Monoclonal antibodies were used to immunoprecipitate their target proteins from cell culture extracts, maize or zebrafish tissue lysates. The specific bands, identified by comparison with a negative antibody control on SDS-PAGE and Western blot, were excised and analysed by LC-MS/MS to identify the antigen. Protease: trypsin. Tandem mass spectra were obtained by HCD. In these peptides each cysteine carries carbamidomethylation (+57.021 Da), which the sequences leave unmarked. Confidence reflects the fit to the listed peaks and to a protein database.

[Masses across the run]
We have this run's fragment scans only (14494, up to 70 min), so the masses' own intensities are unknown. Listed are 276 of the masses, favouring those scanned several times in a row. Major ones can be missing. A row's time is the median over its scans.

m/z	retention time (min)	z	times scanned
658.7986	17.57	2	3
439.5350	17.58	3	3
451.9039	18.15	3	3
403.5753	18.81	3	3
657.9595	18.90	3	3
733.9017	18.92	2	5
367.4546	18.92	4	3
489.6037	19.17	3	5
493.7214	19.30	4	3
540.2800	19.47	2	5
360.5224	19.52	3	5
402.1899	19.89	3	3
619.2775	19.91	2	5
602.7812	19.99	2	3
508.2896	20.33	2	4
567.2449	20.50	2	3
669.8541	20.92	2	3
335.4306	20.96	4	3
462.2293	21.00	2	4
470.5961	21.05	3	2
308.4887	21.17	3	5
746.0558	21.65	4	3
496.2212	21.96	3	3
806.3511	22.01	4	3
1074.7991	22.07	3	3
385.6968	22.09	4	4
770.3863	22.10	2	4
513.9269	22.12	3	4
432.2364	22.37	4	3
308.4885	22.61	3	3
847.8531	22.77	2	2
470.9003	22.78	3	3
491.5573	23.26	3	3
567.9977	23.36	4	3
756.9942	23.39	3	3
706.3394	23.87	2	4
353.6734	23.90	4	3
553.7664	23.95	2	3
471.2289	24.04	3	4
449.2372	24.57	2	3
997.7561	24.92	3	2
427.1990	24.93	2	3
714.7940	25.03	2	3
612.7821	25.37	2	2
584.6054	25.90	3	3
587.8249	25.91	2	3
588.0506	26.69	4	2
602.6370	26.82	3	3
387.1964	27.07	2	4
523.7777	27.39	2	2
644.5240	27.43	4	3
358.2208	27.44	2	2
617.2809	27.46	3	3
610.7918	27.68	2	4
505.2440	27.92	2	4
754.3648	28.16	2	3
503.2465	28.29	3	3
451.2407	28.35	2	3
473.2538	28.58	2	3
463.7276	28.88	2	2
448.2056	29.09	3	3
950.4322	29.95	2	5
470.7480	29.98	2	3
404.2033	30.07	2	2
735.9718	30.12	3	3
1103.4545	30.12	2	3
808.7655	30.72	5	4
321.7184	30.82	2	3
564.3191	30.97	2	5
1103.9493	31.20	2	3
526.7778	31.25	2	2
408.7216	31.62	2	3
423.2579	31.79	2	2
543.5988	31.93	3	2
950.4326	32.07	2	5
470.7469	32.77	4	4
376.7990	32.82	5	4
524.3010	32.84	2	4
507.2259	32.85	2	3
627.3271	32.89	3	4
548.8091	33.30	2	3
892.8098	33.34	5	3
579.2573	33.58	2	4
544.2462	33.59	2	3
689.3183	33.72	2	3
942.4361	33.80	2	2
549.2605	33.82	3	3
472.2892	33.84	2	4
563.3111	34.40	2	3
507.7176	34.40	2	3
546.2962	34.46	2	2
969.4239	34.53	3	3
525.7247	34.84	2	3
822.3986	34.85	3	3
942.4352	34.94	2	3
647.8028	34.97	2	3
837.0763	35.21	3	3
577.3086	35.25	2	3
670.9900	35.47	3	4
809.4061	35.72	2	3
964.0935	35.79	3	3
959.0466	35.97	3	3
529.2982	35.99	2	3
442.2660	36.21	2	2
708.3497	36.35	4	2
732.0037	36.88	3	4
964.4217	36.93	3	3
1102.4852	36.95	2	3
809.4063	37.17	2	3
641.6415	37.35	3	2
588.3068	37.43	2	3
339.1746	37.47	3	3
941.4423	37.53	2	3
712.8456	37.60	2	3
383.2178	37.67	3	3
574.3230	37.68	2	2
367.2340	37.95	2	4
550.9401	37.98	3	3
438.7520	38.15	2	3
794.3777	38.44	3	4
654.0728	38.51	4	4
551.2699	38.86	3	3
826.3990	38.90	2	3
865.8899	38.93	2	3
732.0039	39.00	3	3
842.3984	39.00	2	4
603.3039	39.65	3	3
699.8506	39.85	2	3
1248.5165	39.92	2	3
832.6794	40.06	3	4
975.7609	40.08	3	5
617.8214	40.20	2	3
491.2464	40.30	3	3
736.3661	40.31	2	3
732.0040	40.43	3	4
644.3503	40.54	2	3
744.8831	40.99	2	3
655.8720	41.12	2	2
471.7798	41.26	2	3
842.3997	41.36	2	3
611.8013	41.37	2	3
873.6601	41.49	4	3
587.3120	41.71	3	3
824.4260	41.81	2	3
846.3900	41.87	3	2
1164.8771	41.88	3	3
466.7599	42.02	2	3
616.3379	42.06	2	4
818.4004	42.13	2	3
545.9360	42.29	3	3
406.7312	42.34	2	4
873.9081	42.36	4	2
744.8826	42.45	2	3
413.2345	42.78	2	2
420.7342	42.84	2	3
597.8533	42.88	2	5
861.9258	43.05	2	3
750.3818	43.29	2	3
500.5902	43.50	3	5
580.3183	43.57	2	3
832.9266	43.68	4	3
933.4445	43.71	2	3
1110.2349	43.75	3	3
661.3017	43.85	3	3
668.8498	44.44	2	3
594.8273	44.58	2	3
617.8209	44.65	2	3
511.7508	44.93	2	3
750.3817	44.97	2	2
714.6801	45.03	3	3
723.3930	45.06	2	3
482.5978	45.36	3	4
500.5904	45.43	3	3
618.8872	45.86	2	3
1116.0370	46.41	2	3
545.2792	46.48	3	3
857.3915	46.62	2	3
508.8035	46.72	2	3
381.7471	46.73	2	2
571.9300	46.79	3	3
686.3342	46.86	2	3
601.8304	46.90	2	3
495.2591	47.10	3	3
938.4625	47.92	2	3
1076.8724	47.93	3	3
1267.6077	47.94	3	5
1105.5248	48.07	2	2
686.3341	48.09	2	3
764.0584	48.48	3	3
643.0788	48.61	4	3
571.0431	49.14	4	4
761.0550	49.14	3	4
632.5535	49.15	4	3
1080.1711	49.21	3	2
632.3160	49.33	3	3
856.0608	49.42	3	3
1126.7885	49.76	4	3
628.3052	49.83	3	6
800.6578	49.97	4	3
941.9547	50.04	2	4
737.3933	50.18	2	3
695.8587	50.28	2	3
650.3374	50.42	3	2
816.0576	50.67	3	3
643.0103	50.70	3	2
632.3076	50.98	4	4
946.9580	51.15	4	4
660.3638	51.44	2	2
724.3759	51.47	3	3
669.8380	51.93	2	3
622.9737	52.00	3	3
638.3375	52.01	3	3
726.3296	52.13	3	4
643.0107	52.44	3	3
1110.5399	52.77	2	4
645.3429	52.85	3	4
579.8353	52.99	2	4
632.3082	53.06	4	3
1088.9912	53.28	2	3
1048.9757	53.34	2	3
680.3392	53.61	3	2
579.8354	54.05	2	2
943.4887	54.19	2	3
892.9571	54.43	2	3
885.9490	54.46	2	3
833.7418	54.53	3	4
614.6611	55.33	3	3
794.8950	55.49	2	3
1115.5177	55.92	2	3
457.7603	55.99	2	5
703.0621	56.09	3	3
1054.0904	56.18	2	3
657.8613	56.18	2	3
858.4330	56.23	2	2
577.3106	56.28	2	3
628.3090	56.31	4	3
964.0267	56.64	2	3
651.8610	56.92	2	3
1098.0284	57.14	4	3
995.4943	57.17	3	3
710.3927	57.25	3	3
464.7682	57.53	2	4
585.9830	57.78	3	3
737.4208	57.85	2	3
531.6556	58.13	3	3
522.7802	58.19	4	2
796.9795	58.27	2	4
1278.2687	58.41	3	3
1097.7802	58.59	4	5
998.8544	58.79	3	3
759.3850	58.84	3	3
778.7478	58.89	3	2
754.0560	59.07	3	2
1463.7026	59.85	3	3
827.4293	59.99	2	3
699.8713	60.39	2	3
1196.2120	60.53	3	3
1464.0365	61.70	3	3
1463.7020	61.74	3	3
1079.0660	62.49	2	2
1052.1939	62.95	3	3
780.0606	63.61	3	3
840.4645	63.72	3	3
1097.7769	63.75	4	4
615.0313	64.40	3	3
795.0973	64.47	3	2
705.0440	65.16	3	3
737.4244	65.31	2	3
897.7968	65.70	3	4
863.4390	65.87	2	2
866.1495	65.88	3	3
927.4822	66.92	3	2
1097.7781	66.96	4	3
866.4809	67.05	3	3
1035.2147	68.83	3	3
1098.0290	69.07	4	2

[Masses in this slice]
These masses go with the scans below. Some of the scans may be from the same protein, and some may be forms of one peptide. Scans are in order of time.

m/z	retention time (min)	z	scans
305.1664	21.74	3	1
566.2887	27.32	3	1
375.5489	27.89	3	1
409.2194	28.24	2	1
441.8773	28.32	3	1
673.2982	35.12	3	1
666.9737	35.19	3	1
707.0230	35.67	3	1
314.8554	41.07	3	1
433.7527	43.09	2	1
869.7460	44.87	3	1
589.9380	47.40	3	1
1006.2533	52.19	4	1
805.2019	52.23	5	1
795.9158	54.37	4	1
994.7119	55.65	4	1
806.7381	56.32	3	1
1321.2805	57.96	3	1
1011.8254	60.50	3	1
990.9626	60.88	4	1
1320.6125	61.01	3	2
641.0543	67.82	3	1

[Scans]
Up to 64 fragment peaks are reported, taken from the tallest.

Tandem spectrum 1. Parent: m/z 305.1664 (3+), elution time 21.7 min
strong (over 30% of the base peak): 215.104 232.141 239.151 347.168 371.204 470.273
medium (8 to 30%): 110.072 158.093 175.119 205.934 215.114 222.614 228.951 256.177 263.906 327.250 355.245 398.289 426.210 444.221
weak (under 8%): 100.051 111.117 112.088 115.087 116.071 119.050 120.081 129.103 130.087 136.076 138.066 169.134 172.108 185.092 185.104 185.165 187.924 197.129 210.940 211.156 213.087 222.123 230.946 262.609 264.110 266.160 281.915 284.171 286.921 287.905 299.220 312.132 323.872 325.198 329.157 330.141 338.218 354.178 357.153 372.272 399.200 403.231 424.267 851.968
Peptide call: VRVDPDGR
How sure: 99%
From: Cleavage and polyadenylation specificity factor subunit 1 (CPSF1, Q10570, Homo sapiens)
Marked peaks: 232.141 y2; 239.151 b2-NH3; 470.273 b4; 347.168 y3; 215.104 internal VD; 371.204 internal RVD; 256.177 b2; 444.221 y4; 175.119 y1; 158.093 y1-NH3; 327.250 a3; 355.245 b3; 426.210 y4-H2O; 215.114 y2-NH3; 222.614 y4++; 213.087 internal DP; 112.088 immonium R-NH3; 329.157 y3-H2O; 399.200 y7-NH3++; 185.092 internal DP-CO; 330.141 y3-NH3; 338.218 b3-NH3

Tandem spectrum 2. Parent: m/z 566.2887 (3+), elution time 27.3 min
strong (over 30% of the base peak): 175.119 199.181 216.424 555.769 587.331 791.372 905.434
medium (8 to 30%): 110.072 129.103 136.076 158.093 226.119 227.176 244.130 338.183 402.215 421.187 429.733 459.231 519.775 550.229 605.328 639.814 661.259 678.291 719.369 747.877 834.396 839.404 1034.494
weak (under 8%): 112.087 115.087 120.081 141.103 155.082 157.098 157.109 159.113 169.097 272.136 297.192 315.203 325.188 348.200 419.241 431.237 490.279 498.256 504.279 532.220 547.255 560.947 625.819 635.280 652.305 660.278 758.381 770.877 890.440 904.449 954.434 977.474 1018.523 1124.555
Peptide call: RSSQPPADRDPAPFR
How sure: 99%
From: Cleavage and polyadenylation specificity factor subunit 1 (CPSF1, Q10570, Homo sapiens)
Marked peaks: 587.331 y5; 175.119 y1; 555.769 b10++; 459.231 b4; 839.404 b8; 639.814 b12++; 402.215 y3-NH3; 429.733 y7++; 158.093 y1-NH3; 547.255 b10-NH3++; 112.087 immonium R-NH3; 431.237 a4; 419.241 y3; 120.081 immonium F; 157.109 y1-H2O; 770.877 y14++; 1124.555 y10-NH3; 498.256 b9++; 652.305 internal PPADRD; 490.279 y4
Probably co-isolated: VGSVLQEGCGK, 2+, precursor 567.28. Ions: 157.098 b2; 244.130 b3; 421.187 y4; 550.229 y5; 678.291 y6; 791.372 y7; 890.440 y8; 977.474 y9; 1034.494 y10

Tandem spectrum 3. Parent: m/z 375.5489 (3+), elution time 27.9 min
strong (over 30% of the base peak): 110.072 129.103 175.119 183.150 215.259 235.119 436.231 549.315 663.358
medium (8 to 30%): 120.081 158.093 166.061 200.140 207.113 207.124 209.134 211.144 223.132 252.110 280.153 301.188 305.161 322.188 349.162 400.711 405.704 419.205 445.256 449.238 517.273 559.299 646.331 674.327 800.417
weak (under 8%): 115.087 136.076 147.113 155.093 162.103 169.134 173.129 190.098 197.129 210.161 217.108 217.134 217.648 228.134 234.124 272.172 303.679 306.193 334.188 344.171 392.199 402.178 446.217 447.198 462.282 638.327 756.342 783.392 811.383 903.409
Peptide call: KVPHNINFR
How sure: 99%
From: Cleavage and polyadenylation specificity factor subunit 1 (CPSF1, Q10570, Homo sapiens)
Marked peaks: 663.358 y5; 235.119 internal PH; 110.072 immonium H; 436.231 y3; 549.315 y4; 175.119 y1; 207.124 internal PH-CO; 800.417 y6; 400.711 y6++; 322.188 y2; 559.299 b5-NH3; 120.081 immonium F; 646.331 y5-NH3; 349.162 internal PHN; 419.205 y3-NH3; 211.144 b2-NH3; 200.140 internal NI-CO; 252.110 internal HN; 445.256 b4-NH3; 449.238 y7++; 223.132 b4-NH3++; 280.153 b5-NH3++; 158.093 y1-NH3; 305.161 y2-NH3; 228.134 internal NI; 197.129 internal VP; 210.161 b2-H2O; 392.199 y6-NH3++; 462.282 b4; 334.188 internal VPH; 783.392 y6-NH3; 169.134 internal VP-CO

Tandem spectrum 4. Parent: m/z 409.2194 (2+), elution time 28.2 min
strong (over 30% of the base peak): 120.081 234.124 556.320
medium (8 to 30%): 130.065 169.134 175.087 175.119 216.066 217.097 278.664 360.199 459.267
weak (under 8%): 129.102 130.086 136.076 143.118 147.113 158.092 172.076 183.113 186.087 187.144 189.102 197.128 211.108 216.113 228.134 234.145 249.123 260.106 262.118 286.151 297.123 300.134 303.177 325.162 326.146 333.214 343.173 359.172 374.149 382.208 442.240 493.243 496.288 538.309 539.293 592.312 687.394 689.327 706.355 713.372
Peptide call: NFPVGQR
How sure: 99%
From: Cleavage and polyadenylation specificity factor subunit 1 (CPSF1, Q10570, Homo sapiens)
Marked peaks: 556.320 y5; 234.124 a2; 120.081 immonium F; 360.199 y3; 459.267 y4; 169.134 internal PV-CO; 175.119 y1; 278.664 y5++; 539.293 y5-NH3; 197.128 internal PV; 343.173 y3-NH3; 186.087 internal GQ; 262.118 b2; 382.208 internal PVGQ; 442.240 y4-NH3; 158.092 y1-NH3; 359.172 b3; 303.177 y2; 286.151 y2-NH3

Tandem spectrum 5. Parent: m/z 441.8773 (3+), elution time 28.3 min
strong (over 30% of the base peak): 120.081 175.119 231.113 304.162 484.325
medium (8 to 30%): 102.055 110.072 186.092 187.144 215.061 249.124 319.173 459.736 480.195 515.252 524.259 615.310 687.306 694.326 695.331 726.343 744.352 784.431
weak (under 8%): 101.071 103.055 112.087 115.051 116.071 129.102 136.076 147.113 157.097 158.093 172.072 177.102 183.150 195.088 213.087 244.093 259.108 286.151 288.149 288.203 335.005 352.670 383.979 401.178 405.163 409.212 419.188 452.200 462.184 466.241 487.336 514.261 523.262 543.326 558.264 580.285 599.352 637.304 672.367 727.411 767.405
Peptide call: EFETIERDER
How sure: 99%
From: Cleavage and polyadenylation specificity factor subunit 1 (CPSF1, Q10570, Homo sapiens)
Marked peaks: 120.081 immonium F; 304.162 y2; 175.119 y1; 524.259 y8++; 459.736 y7++; 515.252 y8-H2O++; 249.124 a2; 102.055 a1; 687.306 y5-NH3; 409.212 y6++; 352.670 y5++; 286.151 y2-H2O; 259.108 b2-H2O; 158.093 y1-NH3; 419.188 y3; 288.149 y4++; 514.261 internal IERD; 401.178 y3-H2O; 112.087 immonium R-NH3; 558.264 y4-NH3
Probably co-isolated: HGGGGGGFGGGGFGSR, 3+, precursor 440.87. Ions: 195.088 b2; 319.173 y3; 466.241 y4; 480.195 b7; 523.262 y5; 580.285 y6; 637.304 y7; 694.326 y8

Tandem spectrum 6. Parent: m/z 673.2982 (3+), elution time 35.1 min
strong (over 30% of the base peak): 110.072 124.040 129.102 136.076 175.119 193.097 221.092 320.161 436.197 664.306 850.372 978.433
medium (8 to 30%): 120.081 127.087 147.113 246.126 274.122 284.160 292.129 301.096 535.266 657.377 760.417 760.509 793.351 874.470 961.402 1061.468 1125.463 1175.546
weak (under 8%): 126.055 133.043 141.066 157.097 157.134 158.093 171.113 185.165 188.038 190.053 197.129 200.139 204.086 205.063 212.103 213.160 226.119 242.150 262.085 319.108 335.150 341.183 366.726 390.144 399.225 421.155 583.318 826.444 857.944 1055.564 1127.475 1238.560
Peptide call: GYVAAGTCLM[+15.9949]QGEEVTCR
How sure: 99%
From: Cleavage and polyadenylation specificity factor subunit 1 (CPSF1, Q10570, Homo sapiens)
Marked peaks: 136.076 immonium Y; 193.097 a2; 221.092 b2; 850.372 y7; 175.119 y1; 436.197 y3; 320.161 b3; 664.306 y5; 978.433 y8; 535.266 y4; 1125.463 y9; 961.402 y8-NH3; 246.126 internal CL-CO; 274.122 internal CL; 793.351 y6; 1061.468 y9-CH4SO; 301.096 internal GTC-H2O; 319.108 internal GTC; 262.085 internal TC; 421.155 internal CLM[+15.9949]; 171.113 internal VA; 158.093 y1-NH3; 335.150 y2; 390.144 internal AGTC; 1238.560 y10; 242.150 internal VAA; 133.043 immonium C(cam)

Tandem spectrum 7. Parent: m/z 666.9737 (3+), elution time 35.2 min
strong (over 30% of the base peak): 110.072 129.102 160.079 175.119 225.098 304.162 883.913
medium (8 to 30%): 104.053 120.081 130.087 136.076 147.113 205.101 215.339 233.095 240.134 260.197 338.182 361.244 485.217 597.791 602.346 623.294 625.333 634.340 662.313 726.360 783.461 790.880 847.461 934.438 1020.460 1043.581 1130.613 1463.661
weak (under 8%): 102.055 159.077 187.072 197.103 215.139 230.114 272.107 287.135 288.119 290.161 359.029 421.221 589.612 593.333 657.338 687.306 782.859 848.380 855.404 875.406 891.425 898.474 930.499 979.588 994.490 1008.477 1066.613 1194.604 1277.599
Peptide call: MTGEEKEFETIERDER
How sure: 99%
From: Cleavage and polyadenylation specificity factor subunit 1 (CPSF1, Q10570, Homo sapiens)
Marked peaks: 304.162 y2; 883.913 y14++; 175.119 y1; 205.101 a2; 662.313 y10++; 934.438 y15++; 726.360 y11++; 104.053 immonium M; 233.095 b2; 120.081 immonium F; 597.791 y9++; 623.294 y15+++; 272.107 b3-H2O; 855.404 y13++; 848.380 b14++; 288.119 internal TGE; 589.612 y14+++; 687.306 y5-NH3; 875.406 y14-NH3++; 287.135 y2-NH3; 102.055 immonium E

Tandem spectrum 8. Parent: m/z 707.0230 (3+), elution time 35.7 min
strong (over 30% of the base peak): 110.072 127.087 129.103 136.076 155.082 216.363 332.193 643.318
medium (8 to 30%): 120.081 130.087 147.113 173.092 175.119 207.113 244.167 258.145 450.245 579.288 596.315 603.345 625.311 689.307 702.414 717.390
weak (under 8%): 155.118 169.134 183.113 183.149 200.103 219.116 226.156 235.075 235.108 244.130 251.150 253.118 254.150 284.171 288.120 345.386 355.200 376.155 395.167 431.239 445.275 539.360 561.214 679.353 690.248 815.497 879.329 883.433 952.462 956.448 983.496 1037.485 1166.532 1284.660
Peptide call: GPVTALCHCNGHLVSAIGQK
How sure: 90%
From: Cleavage and polyadenylation specificity factor subunit 1 (CPSF1, Q10570, Homo sapiens)
Marked peaks: 155.082 b2; 110.072 immonium H; 129.103 y1-H2O; 127.087 a2; 332.193 y3; 702.414 y7; 147.113 y1; 603.345 y6; 130.087 y1-NH3; 258.145 y2-NH3; 254.150 b3; 226.156 a3; 445.275 y4; 815.497 y8; 355.200 b4

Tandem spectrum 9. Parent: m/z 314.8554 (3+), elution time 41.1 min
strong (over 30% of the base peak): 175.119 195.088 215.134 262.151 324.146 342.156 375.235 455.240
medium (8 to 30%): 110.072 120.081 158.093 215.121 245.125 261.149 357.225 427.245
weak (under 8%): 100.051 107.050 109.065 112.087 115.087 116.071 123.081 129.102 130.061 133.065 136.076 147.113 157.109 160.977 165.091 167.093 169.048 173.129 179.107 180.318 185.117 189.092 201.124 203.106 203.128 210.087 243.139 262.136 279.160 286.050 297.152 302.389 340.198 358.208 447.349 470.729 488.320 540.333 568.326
Peptide call: HGFLILSR
How sure: 99%
From: Cleavage and polyadenylation specificity factor subunit 1 (CPSF1, Q10570, Homo sapiens)
Marked peaks: 375.235 y3; 342.156 b3; 324.146 b3-H2O; 195.088 b2; 262.151 y2; 455.240 b4; 175.119 y1; 110.072 immonium H; 245.125 y2-NH3; 158.093 y1-NH3; 427.245 a4; 357.225 y3-H2O; 120.081 immonium F; 488.320 y4; 173.129 internal LS-CO; 201.124 internal LS; 167.093 a2; 358.208 y3-NH3; 568.326 b5; 112.087 immonium R-NH3; 540.333 a5; 157.109 y1-H2O

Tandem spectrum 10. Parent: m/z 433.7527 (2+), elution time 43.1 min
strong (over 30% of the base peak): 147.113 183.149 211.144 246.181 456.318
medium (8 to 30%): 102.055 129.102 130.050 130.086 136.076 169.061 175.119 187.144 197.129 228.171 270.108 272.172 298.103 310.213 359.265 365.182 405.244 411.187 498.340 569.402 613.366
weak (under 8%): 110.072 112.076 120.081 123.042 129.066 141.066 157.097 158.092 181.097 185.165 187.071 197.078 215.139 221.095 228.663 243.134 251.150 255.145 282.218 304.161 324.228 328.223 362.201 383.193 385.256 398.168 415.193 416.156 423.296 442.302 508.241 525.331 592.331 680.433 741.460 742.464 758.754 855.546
Peptide call: [-17.0265]-QGELPLVK
How sure: 99%
From: Cleavage and polyadenylation specificity factor subunit 1 (CPSF1, Q10570, Homo sapiens)
Marked peaks: 456.318 y4; 211.144 internal LP; 246.181 y2; 147.113 y1; 183.149 internal LP-CO; 129.102 y1-H2O; 310.213 internal PLV; 130.086 y1-NH3; 298.103 b3; 169.061 b2; 359.265 y3; 102.055 immonium E; 411.187 b4; 270.108 a3; 228.171 y2-H2O; 569.402 y5; 215.139 internal EL-CO; 141.066 a2; 383.193 a4; 187.071 internal GE; 324.228 internal LPL; 228.663 y4++; 680.433 y6-H2O; 243.134 internal EL; 508.241 b5; 423.296 internal LPLV
Probably co-isolated: M[+15.9949]TPPIKDLLPR, 3+, precursor 432.92. Ions: 175.119 y1; 272.172 y2; 385.256 y3; 498.340 y4; 613.366 y5; 741.460 y6

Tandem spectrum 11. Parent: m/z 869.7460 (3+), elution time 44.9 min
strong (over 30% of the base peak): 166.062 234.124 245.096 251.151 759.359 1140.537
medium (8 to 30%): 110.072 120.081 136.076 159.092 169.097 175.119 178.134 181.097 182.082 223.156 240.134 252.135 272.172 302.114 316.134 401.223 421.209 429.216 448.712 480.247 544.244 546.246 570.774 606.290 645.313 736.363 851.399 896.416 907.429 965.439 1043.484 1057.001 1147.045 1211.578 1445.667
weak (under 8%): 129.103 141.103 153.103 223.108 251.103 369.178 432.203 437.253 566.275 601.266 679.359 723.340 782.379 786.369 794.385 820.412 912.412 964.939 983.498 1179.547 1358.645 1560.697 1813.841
Peptide call: LHPM[+15.9949]AIDGPVDSFAPFHNVNCPR
How sure: 99%
From: Cleavage and polyadenylation specificity factor subunit 1 (CPSF1, Q10570, Homo sapiens)
Marked peaks: 251.151 b2; 1140.537 y9; 759.359 y6; 245.096 internal PM[+15.9949]; 120.081 immonium F; 223.156 a2; 544.244 internal PM[+15.9949]AID; 110.072 immonium H; 896.416 y7; 1211.578 y10; 316.134 internal PM[+15.9949]A; 570.774 y9++; 169.097 internal AP; 907.429 y16++; 272.172 y2; 429.216 internal PM[+15.9949]AI; 546.246 y4; 645.313 y5; 448.712 y7++; 1043.484 y8; 1445.667 y12; 175.119 y1; 965.439 y17++ M+1; 606.290 y10++; 1057.001 y19++; 723.340 y12++; 141.103 internal AP-CO; 369.178 internal DGPV; 1813.841 y16; 964.939 y17++; 1560.697 y13; 432.203 y3; 786.369 y21+++; 679.359 b6; 1358.645 y11; 566.275 b5; 601.266 internal PM[+15.9949]AIDG; 794.385 b7

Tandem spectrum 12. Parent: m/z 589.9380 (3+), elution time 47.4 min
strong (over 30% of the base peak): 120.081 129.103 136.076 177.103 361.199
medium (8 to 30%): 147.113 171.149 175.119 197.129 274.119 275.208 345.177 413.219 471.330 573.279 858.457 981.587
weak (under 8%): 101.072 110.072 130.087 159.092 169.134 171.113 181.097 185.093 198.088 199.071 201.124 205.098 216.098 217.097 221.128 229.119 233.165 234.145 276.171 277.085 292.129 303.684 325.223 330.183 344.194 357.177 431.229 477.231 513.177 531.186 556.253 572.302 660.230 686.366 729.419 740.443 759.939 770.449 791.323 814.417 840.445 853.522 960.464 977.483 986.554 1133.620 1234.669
Peptide call: ENGTM[+15.9949]EIYQLPDWR
How sure: 90%
From: Cleavage and polyadenylation specificity factor subunit 1 (CPSF1, Q10570, Homo sapiens)
Marked peaks: 361.199 y2; 136.076 immonium Y; 573.279 y4; 175.119 y1; 101.072 immonium Q; 686.366 y5; 660.230 b6-H2O; 977.483 y7; 814.417 y6; 531.186 b5-H2O; 556.253 y4-NH3; 791.323 b7; 216.098 a2; 159.092 immonium W; 960.464 y7-NH3

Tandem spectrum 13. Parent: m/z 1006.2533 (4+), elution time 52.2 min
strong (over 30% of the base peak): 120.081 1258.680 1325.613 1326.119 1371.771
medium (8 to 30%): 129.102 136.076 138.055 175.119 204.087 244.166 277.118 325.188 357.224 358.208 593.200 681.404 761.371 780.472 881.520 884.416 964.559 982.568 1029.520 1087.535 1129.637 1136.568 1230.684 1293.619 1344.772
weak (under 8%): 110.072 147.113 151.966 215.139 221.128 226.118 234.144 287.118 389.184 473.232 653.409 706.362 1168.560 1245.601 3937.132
Peptide call: SIRPQVVTTFELPGCYDM[+15.9949]WTVIAPVRKEEEDNPK with an M+1 precursor
How sure: 75%
Alternative assignments: SIRPQVVTTFELPGCYDMW[+15.9949]TVIAPVRKEEEDNPK with an M+1 precursor, probability 15%
From: Cleavage and polyadenylation specificity factor subunit 1 (CPSF1, Q10570, Homo sapiens)
Marked peaks (first sequence): 1258.680 b11; 1326.119 y22++ M+1; 120.081 immonium F; 1371.771 b12; 1325.613 y22++; 681.404 b6; 780.472 b7; 358.208 y3; 593.200 internal PGCYD; 982.568 b9; 277.118 internal FE; 1293.619 y22-CH4SO++; 129.102 y1-H2O; 244.166 y2; 1129.637 b10; 136.076 immonium Y; 1230.684 a11; 1136.568 y19-CH4SO++; 881.520 b8; 325.188 internal PQV; 1029.520 y17++; 357.224 b3; 964.559 b9-H2O; 706.362 y12++; 653.409 a6; 473.232 y4; 1168.560 y19++; 226.118 internal PQ; 147.113 y1

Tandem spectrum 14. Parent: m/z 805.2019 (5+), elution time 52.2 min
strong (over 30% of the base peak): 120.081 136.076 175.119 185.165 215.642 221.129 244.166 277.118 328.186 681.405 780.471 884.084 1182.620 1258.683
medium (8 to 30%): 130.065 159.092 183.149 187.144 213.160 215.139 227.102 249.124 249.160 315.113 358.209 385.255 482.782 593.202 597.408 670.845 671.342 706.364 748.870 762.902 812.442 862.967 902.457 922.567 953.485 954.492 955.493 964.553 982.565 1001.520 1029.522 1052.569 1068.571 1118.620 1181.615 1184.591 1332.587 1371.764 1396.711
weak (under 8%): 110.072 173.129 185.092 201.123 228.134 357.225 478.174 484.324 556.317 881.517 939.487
Peptide call: SIRPQVVTTFELPGCYDM[+15.9949]WTVIAPVRKEEEDNPK with an M+1 precursor
How sure: 70%
Alternative assignments: SIRPQVVTTFELPGCYDMW[+15.9949]TVIAPVRKEEEDNPK with an M+1 precursor, probability 15%
From: Cleavage and polyadenylation specificity factor subunit 1 (CPSF1, Q10570, Homo sapiens)
Marked peaks (first sequence): 120.081 immonium F; 1258.683 b11; 681.405 b6; 136.076 immonium Y; 884.084 y22+++; 244.166 y2; 780.471 b7; 315.113 internal PGC; 762.902 y13++; 593.202 internal PGCYD; 159.092 immonium W; 982.565 b9; 358.209 y3; 706.364 y12++; 812.442 y14++; 964.553 b9-H2O; 482.782 b9-H2O++; 1371.764 b12; 671.342 y11++ M+1; 670.845 y11++; 862.967 y15++; 1029.522 y17++; 201.123 b2; 173.129 a2; 478.174 internal PGCY; 357.225 b3; 881.517 b8; 556.317 b10-H2O++

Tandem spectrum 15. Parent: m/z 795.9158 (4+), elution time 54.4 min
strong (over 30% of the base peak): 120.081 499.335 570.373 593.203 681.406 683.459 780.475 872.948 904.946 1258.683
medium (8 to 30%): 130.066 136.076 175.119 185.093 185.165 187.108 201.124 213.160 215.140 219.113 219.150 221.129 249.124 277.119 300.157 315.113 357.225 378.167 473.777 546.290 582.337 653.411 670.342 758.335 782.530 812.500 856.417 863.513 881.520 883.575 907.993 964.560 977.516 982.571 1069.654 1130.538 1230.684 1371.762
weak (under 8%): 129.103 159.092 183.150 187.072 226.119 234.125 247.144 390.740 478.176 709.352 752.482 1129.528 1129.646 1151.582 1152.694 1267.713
Peptide call: SIRPQVVTTFELPGCYDM[+15.9949]WTVIAPVRK with an M+1 precursor
How sure: 98%
From: Cleavage and polyadenylation specificity factor subunit 1 (CPSF1, Q10570, Homo sapiens)
Marked peaks: 120.081 immonium F; 499.335 y4; 570.373 y5; 904.946 y15++; 1258.683 b11; 681.406 b6; 683.459 y6; 780.475 b7; 593.203 internal PGCYD; 872.948 y15-CH4SO++; 277.119 internal FE; 982.571 b9; 782.530 y7; 964.560 b9-H2O; 883.575 y8; 213.160 internal VI; 185.165 internal VI-CO; 582.337 b5; 1371.762 b12; 136.076 immonium Y; 863.513 b8-H2O; 249.124 internal TF; 881.520 b8; 1230.684 a11; 653.411 a6; 315.113 internal PGC; 221.129 internal TF-CO; 1069.654 y9; 856.417 y14++; 357.225 b3; 201.124 b2; 378.167 internal TFE; 226.119 internal PQ; 752.482 a7; 1152.694 y10-CH4SO; 1129.646 b10; 390.740 b7++; 1267.713 y11-CH4SO; 129.103 y1-H2O; 478.176 internal PGCY; 159.092 immonium W

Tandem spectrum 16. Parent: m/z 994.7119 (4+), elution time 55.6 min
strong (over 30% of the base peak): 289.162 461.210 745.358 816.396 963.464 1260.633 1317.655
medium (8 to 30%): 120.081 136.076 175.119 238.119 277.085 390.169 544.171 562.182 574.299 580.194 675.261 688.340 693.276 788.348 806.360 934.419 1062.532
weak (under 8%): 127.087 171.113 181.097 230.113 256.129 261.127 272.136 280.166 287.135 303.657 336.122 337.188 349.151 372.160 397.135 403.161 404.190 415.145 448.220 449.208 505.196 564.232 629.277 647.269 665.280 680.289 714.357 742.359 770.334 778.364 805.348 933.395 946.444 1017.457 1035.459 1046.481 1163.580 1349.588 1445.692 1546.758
Peptide call: EDSTM[+15.9949]ILQTGQEIM[+15.9949]ELDTSGFATQGPTVFAGNIGDNR
How sure: 99%
From: Cleavage and polyadenylation specificity factor subunit 1 (CPSF1, Q10570, Homo sapiens)
Marked peaks: 963.464 y9; 745.358 y7; 816.396 y8; 289.162 y2; 1317.655 y13; 1260.633 y12; 461.210 y4; 120.081 immonium F; 693.276 b6; 1062.532 y10; 562.182 b5-H2O; 675.261 b6-H2O; 390.169 internal EIM[+15.9949]; 788.348 b7-H2O; 806.360 b7; 277.085 internal M[+15.9949]E; 688.340 y6; 934.419 b8; 580.194 b5; 574.299 y5; 175.119 y1; 238.119 internal GPT-H2O; 505.196 internal M[+15.9949]ELD; 261.127 internal M[+15.9949]I; 230.113 internal QT; 946.444 y9-NH3; 372.160 internal EIM[+15.9949]-H2O; 1017.457 b9-H2O; 449.208 internal STM[+15.9949]I; 714.357 y14-H2O++; 1035.459 b9; 1163.580 y11; 256.129 internal GPT; 415.145 b4-H2O; 629.277 b6-CH4SO; 287.135 internal QTG; 1349.588 b12; 1546.758 y15; 665.280 a6; 448.220 internal FATQ; 742.359 b7-CH4SO; 171.113 internal IG; 336.122 internal STM[+15.9949]; 404.190 y3; 272.136 y2-NH3; 778.364 a7

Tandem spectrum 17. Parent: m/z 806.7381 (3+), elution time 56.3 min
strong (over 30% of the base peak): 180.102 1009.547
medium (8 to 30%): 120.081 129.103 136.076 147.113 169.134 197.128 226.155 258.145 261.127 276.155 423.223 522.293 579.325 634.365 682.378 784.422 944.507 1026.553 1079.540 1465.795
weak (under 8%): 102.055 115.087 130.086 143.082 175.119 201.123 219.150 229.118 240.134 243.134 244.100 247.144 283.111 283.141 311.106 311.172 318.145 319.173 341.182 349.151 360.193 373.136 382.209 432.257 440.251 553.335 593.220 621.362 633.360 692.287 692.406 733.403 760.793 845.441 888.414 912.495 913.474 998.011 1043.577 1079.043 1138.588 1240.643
Peptide call: AAASVLTTSMVTM[+15.9949]EPGYLFLGSR
How sure: 70%
Alternative assignments: AAASVLTTSM[+15.9949]VTMEPGYLFLGSR, probability 20%
From: Cleavage and polyadenylation specificity factor subunit 1 (CPSF1, Q10570, Homo sapiens)
Marked peaks (first sequence): 1009.547 y9; 136.076 immonium Y; 120.081 immonium F; 258.145 internal ASV; 579.325 y5; 784.422 b9-H2O; 382.209 b5-H2O; 912.495 y8; 283.141 b4-H2O; 240.134 internal ASV-H2O; 318.145 internal PGY; 319.173 y3; 432.257 y4; 175.119 y1; 143.082 b2; 102.055 immonium E; 1138.588 y10; 115.087 a2; 692.406 y6

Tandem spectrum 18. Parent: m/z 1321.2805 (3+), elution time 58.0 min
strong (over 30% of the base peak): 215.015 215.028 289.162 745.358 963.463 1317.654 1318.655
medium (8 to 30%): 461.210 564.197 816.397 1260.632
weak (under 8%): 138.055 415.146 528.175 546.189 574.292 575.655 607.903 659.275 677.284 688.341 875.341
Peptide call: EDSTMILQTGQEIM[+15.9949]ELDTSGFATQGPTVFAGNIGDNR with an M+2 precursor
How sure: 85%
Alternative assignments: something else, probability 15%
From: Cleavage and polyadenylation specificity factor subunit 1 (CPSF1, Q10570, Homo sapiens)
Marked peaks: 963.463 y9; 289.162 y2; 1318.655 y13 M+1; 1317.654 y13; 745.358 y7; 1260.632 y12; 816.397 y8; 461.210 y4; 564.197 b5; 546.189 b5-H2O; 415.146 b4-H2O; 677.284 b6; 688.341 y6; 659.275 b6-H2O; 574.292 y5

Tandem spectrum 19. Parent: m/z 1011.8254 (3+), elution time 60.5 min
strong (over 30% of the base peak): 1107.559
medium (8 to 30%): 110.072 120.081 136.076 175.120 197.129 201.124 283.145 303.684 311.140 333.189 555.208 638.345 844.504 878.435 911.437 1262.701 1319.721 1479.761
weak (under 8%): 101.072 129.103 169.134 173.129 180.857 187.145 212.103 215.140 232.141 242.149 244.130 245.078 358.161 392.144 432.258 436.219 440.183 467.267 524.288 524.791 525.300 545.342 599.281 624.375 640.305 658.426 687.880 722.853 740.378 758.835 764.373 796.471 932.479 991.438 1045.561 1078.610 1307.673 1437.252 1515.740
Peptide call: YFEDIYGYSGVFICGPSPHWLLVTGR
How sure: 99%
From: Cleavage and polyadenylation specificity factor subunit 1 (CPSF1, Q10570, Homo sapiens)
Marked peaks: 283.145 a2; 136.076 immonium Y; 1479.761 y13; 311.140 b2; 555.208 b4; 120.081 immonium F; 333.189 y3; 1319.721 y12; 110.072 immonium H; 201.124 internal VT; 175.120 y1; 844.504 y7; 1262.701 y11; 392.144 internal FED; 232.141 y2; 440.183 b3; 173.129 internal VT-CO; 432.258 y4; 358.161 internal EDI; 1078.610 y9; 545.342 y5; 658.426 y6; 245.078 internal ED; 244.130 internal SGV; 740.378 y13++

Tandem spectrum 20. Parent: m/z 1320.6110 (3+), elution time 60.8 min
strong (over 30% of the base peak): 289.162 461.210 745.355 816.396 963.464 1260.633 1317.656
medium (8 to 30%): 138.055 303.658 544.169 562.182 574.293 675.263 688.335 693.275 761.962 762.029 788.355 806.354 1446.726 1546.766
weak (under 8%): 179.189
Compared with scan 16, the neutral mass is about 16.01 Da lighter. The peaks in common include scan 16's y5, y6, y7, y8, y9, y12, y13 and y15.
Peptide call: EDSTM[+15.9949]ILQTGQEIMELDTSGFATQGPTVFAGNIGDNR
How sure: 90%
From: Cleavage and polyadenylation specificity factor subunit 1 (CPSF1, Q10570, Homo sapiens)
Marked peaks: 963.464 y9; 1317.656 y13; 289.162 y2; 816.396 y8; 745.355 y7; 461.210 y4; 1260.633 y12; 574.293 y5; 562.182 b5-H2O; 1546.766 y15; 675.263 b6-H2O; 693.275 b6; 806.354 b7; 788.355 b7-H2O; 688.335 y6

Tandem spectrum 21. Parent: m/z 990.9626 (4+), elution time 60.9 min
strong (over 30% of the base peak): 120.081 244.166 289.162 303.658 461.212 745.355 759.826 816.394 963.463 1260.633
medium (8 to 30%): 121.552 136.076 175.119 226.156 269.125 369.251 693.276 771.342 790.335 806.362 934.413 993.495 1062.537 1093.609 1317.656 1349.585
Peptide call: EDSTM[+15.9949]ILQTGQEIMELDTSGFATQGPTVFAGNIGDNR with an M+1 precursor
How sure: 90%
From: Cleavage and polyadenylation specificity factor subunit 1 (CPSF1, Q10570, Homo sapiens)
Marked peaks: 963.463 y9; 745.355 y7; 120.081 immonium F; 289.162 y2; 816.394 y8; 1260.633 y12; 461.212 y4; 1317.656 y13; 1349.585 b12; 806.362 b7; 175.119 y1; 934.413 b8; 1062.537 y10; 693.276 b6

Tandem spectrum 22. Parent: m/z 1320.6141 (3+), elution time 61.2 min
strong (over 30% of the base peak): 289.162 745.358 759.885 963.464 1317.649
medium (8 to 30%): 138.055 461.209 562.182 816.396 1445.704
Same precursor as scan 20 and at about the same time. The peaks in common include scan 20's y2, y4, y7, y8, y9 and y13.
Peptide call: EDSTM[+15.9949]ILQTGQEIMELDTSGFATQGPTVFAGNIGDNR
How sure: 60%
Alternative assignments: something else, probability 40%
From: Cleavage and polyadenylation specificity factor subunit 1 (CPSF1, Q10570, Homo sapiens), if the peptide is right
Marked peaks: 289.162 y2; 963.464 y9; 1317.649 y13; 745.358 y7; 816.396 y8; 461.209 y4; 562.182 b5-H2O; 1445.704 y14

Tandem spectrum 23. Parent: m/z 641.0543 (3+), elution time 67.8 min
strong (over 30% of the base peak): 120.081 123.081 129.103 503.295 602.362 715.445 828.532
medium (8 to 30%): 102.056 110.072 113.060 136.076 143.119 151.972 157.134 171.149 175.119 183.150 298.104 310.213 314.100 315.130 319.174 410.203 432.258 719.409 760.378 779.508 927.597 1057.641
Peptide call: QGELPLVKEVLLVALGSR
How sure: 99%
From: Cleavage and polyadenylation specificity factor subunit 1 (CPSF1, Q10570, Homo sapiens)
Marked peaks: 503.295 y5; 602.362 y6; 715.445 y7; 828.532 y8; 927.597 y9; 175.119 y1; 719.409 b7-H2O; 432.258 y4; 315.130 b3; 298.104 b3-NH3; 319.174 y3; 410.203 b4-H2O; 310.213 internal PLV; 102.056 immonium E

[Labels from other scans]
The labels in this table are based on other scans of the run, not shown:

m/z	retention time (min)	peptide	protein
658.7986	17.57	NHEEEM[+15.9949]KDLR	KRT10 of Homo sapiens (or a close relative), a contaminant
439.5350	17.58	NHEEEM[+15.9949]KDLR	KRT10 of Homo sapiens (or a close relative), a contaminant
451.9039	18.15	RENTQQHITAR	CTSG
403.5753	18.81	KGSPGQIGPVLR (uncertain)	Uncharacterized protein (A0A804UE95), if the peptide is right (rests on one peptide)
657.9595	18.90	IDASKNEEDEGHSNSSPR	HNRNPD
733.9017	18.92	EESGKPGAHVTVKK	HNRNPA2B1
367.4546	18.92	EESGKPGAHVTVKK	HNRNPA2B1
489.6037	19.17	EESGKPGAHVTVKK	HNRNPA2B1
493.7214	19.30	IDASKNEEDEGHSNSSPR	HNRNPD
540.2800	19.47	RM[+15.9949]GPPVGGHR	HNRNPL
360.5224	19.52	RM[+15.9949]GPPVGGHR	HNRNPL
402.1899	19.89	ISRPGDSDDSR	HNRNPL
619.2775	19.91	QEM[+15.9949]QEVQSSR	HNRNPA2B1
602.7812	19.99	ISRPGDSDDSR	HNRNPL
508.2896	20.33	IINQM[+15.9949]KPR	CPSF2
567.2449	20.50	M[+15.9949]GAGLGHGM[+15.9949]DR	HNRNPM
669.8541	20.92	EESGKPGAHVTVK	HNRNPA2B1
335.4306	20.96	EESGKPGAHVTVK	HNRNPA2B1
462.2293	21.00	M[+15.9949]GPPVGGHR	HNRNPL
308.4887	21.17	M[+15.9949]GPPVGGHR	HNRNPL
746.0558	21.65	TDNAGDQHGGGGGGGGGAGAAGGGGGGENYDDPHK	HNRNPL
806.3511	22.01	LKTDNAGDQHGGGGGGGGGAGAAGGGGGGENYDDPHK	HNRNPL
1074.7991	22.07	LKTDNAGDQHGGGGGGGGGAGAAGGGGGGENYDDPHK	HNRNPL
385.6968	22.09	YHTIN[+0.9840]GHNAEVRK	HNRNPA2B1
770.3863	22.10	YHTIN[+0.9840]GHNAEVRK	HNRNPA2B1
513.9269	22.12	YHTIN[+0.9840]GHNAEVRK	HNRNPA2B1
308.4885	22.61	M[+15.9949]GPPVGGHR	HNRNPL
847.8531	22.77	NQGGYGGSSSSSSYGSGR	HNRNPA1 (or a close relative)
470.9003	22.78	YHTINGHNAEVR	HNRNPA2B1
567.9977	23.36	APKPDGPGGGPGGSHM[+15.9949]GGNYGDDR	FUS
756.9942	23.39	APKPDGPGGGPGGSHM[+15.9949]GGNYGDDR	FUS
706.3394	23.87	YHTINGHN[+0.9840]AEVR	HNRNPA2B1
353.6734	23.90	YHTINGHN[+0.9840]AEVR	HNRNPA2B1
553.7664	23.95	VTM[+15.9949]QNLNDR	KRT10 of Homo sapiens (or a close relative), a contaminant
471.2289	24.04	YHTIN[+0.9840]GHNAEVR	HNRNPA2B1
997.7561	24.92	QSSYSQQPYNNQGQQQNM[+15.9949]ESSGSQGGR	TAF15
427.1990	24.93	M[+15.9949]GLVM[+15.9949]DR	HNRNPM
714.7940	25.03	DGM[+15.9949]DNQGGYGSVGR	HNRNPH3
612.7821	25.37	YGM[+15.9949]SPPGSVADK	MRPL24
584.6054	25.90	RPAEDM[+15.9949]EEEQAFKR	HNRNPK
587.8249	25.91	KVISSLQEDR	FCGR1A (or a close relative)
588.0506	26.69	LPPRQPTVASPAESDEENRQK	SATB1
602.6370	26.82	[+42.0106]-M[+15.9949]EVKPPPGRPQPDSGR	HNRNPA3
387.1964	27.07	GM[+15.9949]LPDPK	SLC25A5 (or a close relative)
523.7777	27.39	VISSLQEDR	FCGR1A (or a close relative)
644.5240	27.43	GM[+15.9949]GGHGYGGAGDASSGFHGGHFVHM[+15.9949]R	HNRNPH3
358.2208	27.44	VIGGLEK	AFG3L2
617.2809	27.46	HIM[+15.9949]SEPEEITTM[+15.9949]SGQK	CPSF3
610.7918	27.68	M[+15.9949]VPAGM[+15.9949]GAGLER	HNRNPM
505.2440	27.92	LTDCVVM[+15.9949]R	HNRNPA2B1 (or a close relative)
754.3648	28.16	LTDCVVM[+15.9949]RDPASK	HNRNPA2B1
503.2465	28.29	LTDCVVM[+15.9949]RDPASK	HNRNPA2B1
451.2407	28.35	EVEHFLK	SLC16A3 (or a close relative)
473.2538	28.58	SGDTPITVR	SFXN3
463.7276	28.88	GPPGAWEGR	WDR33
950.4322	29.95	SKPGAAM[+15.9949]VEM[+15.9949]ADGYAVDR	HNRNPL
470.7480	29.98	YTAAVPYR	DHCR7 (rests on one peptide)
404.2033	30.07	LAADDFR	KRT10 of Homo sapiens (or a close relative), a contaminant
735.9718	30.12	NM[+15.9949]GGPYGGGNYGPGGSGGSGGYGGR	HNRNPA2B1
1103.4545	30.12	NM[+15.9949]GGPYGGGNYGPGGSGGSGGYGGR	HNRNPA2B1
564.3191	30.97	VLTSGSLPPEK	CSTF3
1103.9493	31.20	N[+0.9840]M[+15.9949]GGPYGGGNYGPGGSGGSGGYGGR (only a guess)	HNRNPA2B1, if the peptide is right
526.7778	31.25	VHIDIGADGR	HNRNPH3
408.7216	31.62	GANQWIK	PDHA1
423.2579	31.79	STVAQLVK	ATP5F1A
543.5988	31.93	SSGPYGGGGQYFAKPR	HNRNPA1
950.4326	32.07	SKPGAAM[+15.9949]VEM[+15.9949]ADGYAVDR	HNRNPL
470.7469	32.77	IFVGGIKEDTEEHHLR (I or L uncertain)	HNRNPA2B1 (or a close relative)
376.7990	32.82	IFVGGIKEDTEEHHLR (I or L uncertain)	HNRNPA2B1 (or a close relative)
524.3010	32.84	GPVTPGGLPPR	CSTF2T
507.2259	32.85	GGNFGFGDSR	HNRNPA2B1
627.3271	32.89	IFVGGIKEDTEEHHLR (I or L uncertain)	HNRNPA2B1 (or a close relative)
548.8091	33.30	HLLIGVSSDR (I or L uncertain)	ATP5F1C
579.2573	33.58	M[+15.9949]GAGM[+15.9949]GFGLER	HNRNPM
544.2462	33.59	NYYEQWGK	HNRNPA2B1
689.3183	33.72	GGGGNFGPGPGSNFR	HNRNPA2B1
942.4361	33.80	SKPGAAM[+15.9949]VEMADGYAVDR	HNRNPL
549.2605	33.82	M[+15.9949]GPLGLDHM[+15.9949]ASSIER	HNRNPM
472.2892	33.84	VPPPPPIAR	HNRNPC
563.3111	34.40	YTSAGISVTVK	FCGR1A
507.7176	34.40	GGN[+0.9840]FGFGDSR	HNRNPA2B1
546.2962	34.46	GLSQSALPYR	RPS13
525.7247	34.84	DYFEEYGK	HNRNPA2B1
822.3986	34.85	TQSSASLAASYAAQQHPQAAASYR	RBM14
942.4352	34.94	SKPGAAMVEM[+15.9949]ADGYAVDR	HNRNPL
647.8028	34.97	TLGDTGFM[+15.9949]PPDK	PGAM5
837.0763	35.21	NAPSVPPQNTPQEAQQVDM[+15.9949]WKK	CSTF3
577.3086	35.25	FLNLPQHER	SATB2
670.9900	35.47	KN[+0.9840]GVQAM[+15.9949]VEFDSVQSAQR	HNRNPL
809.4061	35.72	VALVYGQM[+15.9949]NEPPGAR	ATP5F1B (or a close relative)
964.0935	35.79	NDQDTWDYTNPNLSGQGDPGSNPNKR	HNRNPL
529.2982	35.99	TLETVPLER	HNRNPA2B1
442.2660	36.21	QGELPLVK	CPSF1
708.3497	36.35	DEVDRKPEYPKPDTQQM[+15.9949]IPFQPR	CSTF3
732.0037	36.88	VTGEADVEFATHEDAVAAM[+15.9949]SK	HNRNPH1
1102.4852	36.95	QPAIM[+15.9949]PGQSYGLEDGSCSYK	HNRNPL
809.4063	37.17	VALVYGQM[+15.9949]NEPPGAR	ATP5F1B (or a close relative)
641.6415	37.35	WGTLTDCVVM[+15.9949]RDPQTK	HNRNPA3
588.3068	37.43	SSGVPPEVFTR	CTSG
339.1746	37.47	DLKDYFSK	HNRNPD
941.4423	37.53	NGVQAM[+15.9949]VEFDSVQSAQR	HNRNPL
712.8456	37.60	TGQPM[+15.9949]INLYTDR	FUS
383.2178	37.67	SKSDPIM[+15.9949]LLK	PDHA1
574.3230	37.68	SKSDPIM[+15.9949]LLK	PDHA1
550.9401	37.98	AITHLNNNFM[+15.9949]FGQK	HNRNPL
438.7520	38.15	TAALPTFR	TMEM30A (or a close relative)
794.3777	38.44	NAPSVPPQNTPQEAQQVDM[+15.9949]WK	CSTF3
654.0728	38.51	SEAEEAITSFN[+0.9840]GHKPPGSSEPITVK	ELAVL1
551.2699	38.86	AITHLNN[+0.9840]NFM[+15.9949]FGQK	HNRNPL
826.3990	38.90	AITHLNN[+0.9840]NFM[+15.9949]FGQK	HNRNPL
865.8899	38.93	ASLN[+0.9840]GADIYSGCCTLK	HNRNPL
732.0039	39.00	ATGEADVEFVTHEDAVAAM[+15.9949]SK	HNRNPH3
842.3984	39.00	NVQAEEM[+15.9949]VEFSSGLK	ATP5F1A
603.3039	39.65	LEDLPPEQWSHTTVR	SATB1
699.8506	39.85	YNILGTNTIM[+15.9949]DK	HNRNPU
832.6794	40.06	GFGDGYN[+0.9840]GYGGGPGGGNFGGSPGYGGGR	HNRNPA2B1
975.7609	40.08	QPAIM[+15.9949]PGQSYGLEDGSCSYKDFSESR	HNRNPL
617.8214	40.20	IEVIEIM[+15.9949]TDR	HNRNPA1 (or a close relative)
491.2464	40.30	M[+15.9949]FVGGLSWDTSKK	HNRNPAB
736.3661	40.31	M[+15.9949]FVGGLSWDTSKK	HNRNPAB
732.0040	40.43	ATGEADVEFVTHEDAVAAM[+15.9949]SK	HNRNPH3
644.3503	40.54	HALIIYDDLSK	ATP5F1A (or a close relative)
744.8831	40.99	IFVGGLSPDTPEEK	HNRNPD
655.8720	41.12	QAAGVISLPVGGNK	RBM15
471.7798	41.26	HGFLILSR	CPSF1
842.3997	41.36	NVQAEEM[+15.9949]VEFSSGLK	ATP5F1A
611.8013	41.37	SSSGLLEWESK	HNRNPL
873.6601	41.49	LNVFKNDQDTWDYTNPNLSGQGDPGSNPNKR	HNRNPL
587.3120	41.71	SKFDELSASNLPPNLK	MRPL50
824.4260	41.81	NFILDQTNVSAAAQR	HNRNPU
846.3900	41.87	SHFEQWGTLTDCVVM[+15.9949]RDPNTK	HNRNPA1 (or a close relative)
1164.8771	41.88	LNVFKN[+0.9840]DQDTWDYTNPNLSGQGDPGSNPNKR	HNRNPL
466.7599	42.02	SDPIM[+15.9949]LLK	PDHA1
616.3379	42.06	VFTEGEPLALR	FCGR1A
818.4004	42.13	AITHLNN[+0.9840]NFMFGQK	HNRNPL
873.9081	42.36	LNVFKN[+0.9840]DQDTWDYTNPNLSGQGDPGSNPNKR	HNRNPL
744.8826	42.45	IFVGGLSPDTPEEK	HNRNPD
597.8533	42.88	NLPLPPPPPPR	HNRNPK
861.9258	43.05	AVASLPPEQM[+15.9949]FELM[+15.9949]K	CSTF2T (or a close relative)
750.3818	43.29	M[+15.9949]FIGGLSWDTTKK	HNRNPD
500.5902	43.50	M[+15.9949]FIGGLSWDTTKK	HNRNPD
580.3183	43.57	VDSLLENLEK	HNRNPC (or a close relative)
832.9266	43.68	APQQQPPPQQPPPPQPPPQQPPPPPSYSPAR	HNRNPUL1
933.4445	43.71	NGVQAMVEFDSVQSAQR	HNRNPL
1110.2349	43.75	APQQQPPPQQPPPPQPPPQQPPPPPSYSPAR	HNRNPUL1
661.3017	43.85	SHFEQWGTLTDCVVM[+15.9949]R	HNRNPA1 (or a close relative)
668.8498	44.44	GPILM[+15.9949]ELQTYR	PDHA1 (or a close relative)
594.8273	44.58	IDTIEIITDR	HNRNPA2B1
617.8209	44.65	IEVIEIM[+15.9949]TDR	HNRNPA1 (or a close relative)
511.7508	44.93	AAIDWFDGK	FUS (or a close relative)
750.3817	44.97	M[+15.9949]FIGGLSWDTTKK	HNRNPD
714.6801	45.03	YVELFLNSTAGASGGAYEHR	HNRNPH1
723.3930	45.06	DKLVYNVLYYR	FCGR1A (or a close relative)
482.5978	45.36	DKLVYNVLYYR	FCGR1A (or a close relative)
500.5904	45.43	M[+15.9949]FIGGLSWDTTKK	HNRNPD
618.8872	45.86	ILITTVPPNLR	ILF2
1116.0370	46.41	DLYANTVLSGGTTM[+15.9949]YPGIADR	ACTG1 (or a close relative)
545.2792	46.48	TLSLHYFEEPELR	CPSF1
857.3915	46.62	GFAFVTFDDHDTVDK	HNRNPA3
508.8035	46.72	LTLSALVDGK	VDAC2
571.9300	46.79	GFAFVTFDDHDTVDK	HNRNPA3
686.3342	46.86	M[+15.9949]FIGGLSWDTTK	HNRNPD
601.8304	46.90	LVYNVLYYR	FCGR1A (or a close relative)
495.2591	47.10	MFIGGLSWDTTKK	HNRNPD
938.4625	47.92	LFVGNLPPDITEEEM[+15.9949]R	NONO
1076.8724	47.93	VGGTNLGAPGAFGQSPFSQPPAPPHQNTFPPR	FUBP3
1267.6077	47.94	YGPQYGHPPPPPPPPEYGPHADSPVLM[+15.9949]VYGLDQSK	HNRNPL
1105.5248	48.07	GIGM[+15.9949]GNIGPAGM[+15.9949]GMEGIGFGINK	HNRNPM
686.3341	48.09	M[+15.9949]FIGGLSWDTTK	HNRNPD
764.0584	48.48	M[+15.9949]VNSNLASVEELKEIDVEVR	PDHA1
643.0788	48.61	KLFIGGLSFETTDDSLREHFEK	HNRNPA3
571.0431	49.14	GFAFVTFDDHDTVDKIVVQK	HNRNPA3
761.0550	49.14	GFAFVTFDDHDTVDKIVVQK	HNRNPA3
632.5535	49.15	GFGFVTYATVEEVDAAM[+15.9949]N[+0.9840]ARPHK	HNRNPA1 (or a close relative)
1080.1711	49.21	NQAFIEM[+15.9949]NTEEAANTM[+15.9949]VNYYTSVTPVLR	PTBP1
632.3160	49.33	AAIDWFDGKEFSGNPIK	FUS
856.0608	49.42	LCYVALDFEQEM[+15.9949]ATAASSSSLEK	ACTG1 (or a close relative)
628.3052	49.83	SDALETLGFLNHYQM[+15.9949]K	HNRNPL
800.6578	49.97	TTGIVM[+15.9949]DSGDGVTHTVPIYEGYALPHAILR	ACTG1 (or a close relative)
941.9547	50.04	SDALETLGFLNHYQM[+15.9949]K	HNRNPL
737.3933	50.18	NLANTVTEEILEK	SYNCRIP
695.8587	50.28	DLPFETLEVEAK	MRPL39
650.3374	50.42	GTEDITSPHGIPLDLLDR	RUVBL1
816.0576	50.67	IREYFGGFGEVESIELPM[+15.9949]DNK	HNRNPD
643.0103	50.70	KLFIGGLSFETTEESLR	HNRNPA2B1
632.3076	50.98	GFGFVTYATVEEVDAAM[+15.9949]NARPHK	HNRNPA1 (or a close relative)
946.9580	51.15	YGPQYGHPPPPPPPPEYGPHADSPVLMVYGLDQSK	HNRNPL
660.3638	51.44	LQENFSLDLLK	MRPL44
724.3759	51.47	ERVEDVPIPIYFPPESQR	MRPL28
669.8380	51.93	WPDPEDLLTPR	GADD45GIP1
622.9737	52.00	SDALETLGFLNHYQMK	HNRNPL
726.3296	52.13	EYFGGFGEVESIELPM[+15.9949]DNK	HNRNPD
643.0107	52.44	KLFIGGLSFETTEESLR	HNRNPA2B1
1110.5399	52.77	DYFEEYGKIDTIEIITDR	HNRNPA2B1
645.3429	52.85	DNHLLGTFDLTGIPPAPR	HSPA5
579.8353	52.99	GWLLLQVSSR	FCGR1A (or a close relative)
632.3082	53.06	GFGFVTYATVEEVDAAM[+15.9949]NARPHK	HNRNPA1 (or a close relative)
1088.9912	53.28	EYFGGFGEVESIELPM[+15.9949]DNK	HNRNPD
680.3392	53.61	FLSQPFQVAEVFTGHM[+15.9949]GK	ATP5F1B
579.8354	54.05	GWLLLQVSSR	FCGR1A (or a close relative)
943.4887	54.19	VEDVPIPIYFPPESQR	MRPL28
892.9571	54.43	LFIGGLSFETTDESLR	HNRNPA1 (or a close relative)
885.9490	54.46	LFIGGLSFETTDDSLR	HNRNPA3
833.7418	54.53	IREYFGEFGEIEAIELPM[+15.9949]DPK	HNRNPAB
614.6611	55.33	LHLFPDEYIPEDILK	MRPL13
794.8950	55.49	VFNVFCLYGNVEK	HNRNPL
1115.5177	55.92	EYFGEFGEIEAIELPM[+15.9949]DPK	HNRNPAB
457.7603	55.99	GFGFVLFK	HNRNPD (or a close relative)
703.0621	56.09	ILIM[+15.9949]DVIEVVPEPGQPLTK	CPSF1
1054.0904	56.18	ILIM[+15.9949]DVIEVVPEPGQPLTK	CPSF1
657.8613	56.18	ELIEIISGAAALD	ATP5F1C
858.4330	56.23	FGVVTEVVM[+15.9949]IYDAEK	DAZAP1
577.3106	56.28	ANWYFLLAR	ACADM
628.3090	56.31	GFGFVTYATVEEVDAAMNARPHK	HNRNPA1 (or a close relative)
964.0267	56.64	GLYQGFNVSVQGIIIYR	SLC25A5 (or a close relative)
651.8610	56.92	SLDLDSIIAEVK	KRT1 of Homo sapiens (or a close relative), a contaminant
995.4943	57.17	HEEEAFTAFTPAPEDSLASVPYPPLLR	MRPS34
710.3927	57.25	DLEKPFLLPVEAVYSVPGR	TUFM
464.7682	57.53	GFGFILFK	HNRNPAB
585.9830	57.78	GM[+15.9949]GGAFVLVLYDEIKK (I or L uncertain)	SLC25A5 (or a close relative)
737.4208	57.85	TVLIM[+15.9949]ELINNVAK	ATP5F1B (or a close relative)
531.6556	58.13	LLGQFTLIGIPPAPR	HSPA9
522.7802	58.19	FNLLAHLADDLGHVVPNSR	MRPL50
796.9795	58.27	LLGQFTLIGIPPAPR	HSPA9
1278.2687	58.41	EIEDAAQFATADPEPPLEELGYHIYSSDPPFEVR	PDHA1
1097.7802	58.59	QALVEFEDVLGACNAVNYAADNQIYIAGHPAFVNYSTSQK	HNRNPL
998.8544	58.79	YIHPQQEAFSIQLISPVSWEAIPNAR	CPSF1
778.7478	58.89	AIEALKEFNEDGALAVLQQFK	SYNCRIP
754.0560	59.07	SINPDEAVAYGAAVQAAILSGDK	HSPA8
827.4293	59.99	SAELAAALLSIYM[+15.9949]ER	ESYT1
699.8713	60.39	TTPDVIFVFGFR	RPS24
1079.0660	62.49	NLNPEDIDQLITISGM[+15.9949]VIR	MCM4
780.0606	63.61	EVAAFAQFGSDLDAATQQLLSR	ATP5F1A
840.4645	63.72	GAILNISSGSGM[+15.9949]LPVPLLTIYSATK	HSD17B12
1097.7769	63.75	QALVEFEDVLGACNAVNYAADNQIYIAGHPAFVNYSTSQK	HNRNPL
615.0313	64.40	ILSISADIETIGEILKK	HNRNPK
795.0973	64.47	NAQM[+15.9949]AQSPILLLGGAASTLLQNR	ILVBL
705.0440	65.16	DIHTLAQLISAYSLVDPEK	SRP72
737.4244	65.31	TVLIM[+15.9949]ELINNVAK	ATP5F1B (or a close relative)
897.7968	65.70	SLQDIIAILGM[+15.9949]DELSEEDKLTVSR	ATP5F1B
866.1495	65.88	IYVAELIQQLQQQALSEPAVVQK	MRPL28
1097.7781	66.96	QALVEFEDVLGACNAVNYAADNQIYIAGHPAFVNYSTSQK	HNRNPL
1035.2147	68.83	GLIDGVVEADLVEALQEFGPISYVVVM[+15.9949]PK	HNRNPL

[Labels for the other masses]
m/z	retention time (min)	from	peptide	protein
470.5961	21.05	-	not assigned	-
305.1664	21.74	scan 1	VRVDPDGR	CPSF1
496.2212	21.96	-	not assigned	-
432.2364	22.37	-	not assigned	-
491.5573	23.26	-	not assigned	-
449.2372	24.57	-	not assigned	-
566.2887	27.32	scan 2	RSSQPPADRDPAPFR	CPSF1
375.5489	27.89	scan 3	KVPHNINFR	CPSF1
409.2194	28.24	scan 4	NFPVGQR	CPSF1
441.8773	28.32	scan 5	EFETIERDER	CPSF1
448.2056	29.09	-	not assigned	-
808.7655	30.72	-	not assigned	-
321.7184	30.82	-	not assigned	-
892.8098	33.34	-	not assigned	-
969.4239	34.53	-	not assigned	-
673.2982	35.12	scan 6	GYVAAGTCLM[+15.9949]QGEEVTCR	CPSF1
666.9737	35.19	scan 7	MTGEEKEFETIERDER	CPSF1
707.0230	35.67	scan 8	GPVTALCHCNGHLVSAIGQK	CPSF1
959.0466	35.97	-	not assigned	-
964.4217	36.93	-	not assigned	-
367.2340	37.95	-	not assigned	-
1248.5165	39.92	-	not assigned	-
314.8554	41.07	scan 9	HGFLILSR	CPSF1
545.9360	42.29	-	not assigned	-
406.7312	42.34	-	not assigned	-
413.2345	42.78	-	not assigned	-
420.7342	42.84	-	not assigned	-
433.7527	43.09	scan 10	[-17.0265]-QGELPLVK	CPSF1
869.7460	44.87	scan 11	LHPM[+15.9949]AIDGPVDSFAPFHNVNCPR	CPSF1
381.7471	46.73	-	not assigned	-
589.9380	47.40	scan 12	ENGTM[+15.9949]EIYQLPDWR	CPSF1
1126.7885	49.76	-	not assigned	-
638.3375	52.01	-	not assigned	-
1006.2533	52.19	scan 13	SIRPQVVTTFELPGCYDM[+15.9949]WTVIAPVRKEEEDNPK with an M+1 precursor (site uncertain)	CPSF1
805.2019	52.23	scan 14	SIRPQVVTTFELPGCYDM[+15.9949]WTVIAPVRKEEEDNPK with an M+1 precursor (site uncertain)	CPSF1
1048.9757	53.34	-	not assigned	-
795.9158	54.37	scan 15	SIRPQVVTTFELPGCYDM[+15.9949]WTVIAPVRK with an M+1 precursor	CPSF1
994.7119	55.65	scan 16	EDSTM[+15.9949]ILQTGQEIM[+15.9949]ELDTSGFATQGPTVFAGNIGDNR	CPSF1
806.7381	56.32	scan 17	AAASVLTTSMVTM[+15.9949]EPGYLFLGSR (site uncertain)	CPSF1
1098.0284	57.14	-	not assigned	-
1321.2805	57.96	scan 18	EDSTMILQTGQEIM[+15.9949]ELDTSGFATQGPTVFAGNIGDNR with an M+2 precursor	CPSF1
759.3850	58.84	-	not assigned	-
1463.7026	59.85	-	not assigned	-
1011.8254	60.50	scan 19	YFEDIYGYSGVFICGPSPHWLLVTGR	CPSF1
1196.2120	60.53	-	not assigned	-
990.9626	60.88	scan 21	EDSTM[+15.9949]ILQTGQEIMELDTSGFATQGPTVFAGNIGDNR with an M+1 precursor	CPSF1
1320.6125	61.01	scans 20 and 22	EDSTM[+15.9949]ILQTGQEIMELDTSGFATQGPTVFAGNIGDNR	CPSF1
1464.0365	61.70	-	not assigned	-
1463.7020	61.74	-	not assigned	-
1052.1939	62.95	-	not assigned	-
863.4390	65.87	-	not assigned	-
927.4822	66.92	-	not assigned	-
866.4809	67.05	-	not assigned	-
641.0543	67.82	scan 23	QGELPLVKEVLLVALGSR	CPSF1
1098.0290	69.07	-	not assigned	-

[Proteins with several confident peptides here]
- Scans 1, 2, 3, 4, 5, 6, 7, 8, 9, 10, 11, 12, 13, 14, 15, 16, 17, 18, 19, 20, 21 and 23: 18 peptides of Cleavage and polyadenylation specificity factor subunit 1 (CPSF1, Q10570, Homo sapiens). These scans cover residues 141-148, 365-387, 518-551, 572-616, 764-778, 790-803, 810-816, 840-857, 894-902, 933-958, 963-985, 1050-1065, 1119-1136 and 1170-1189 of its 1443 residues. Scan 22 may belong here too.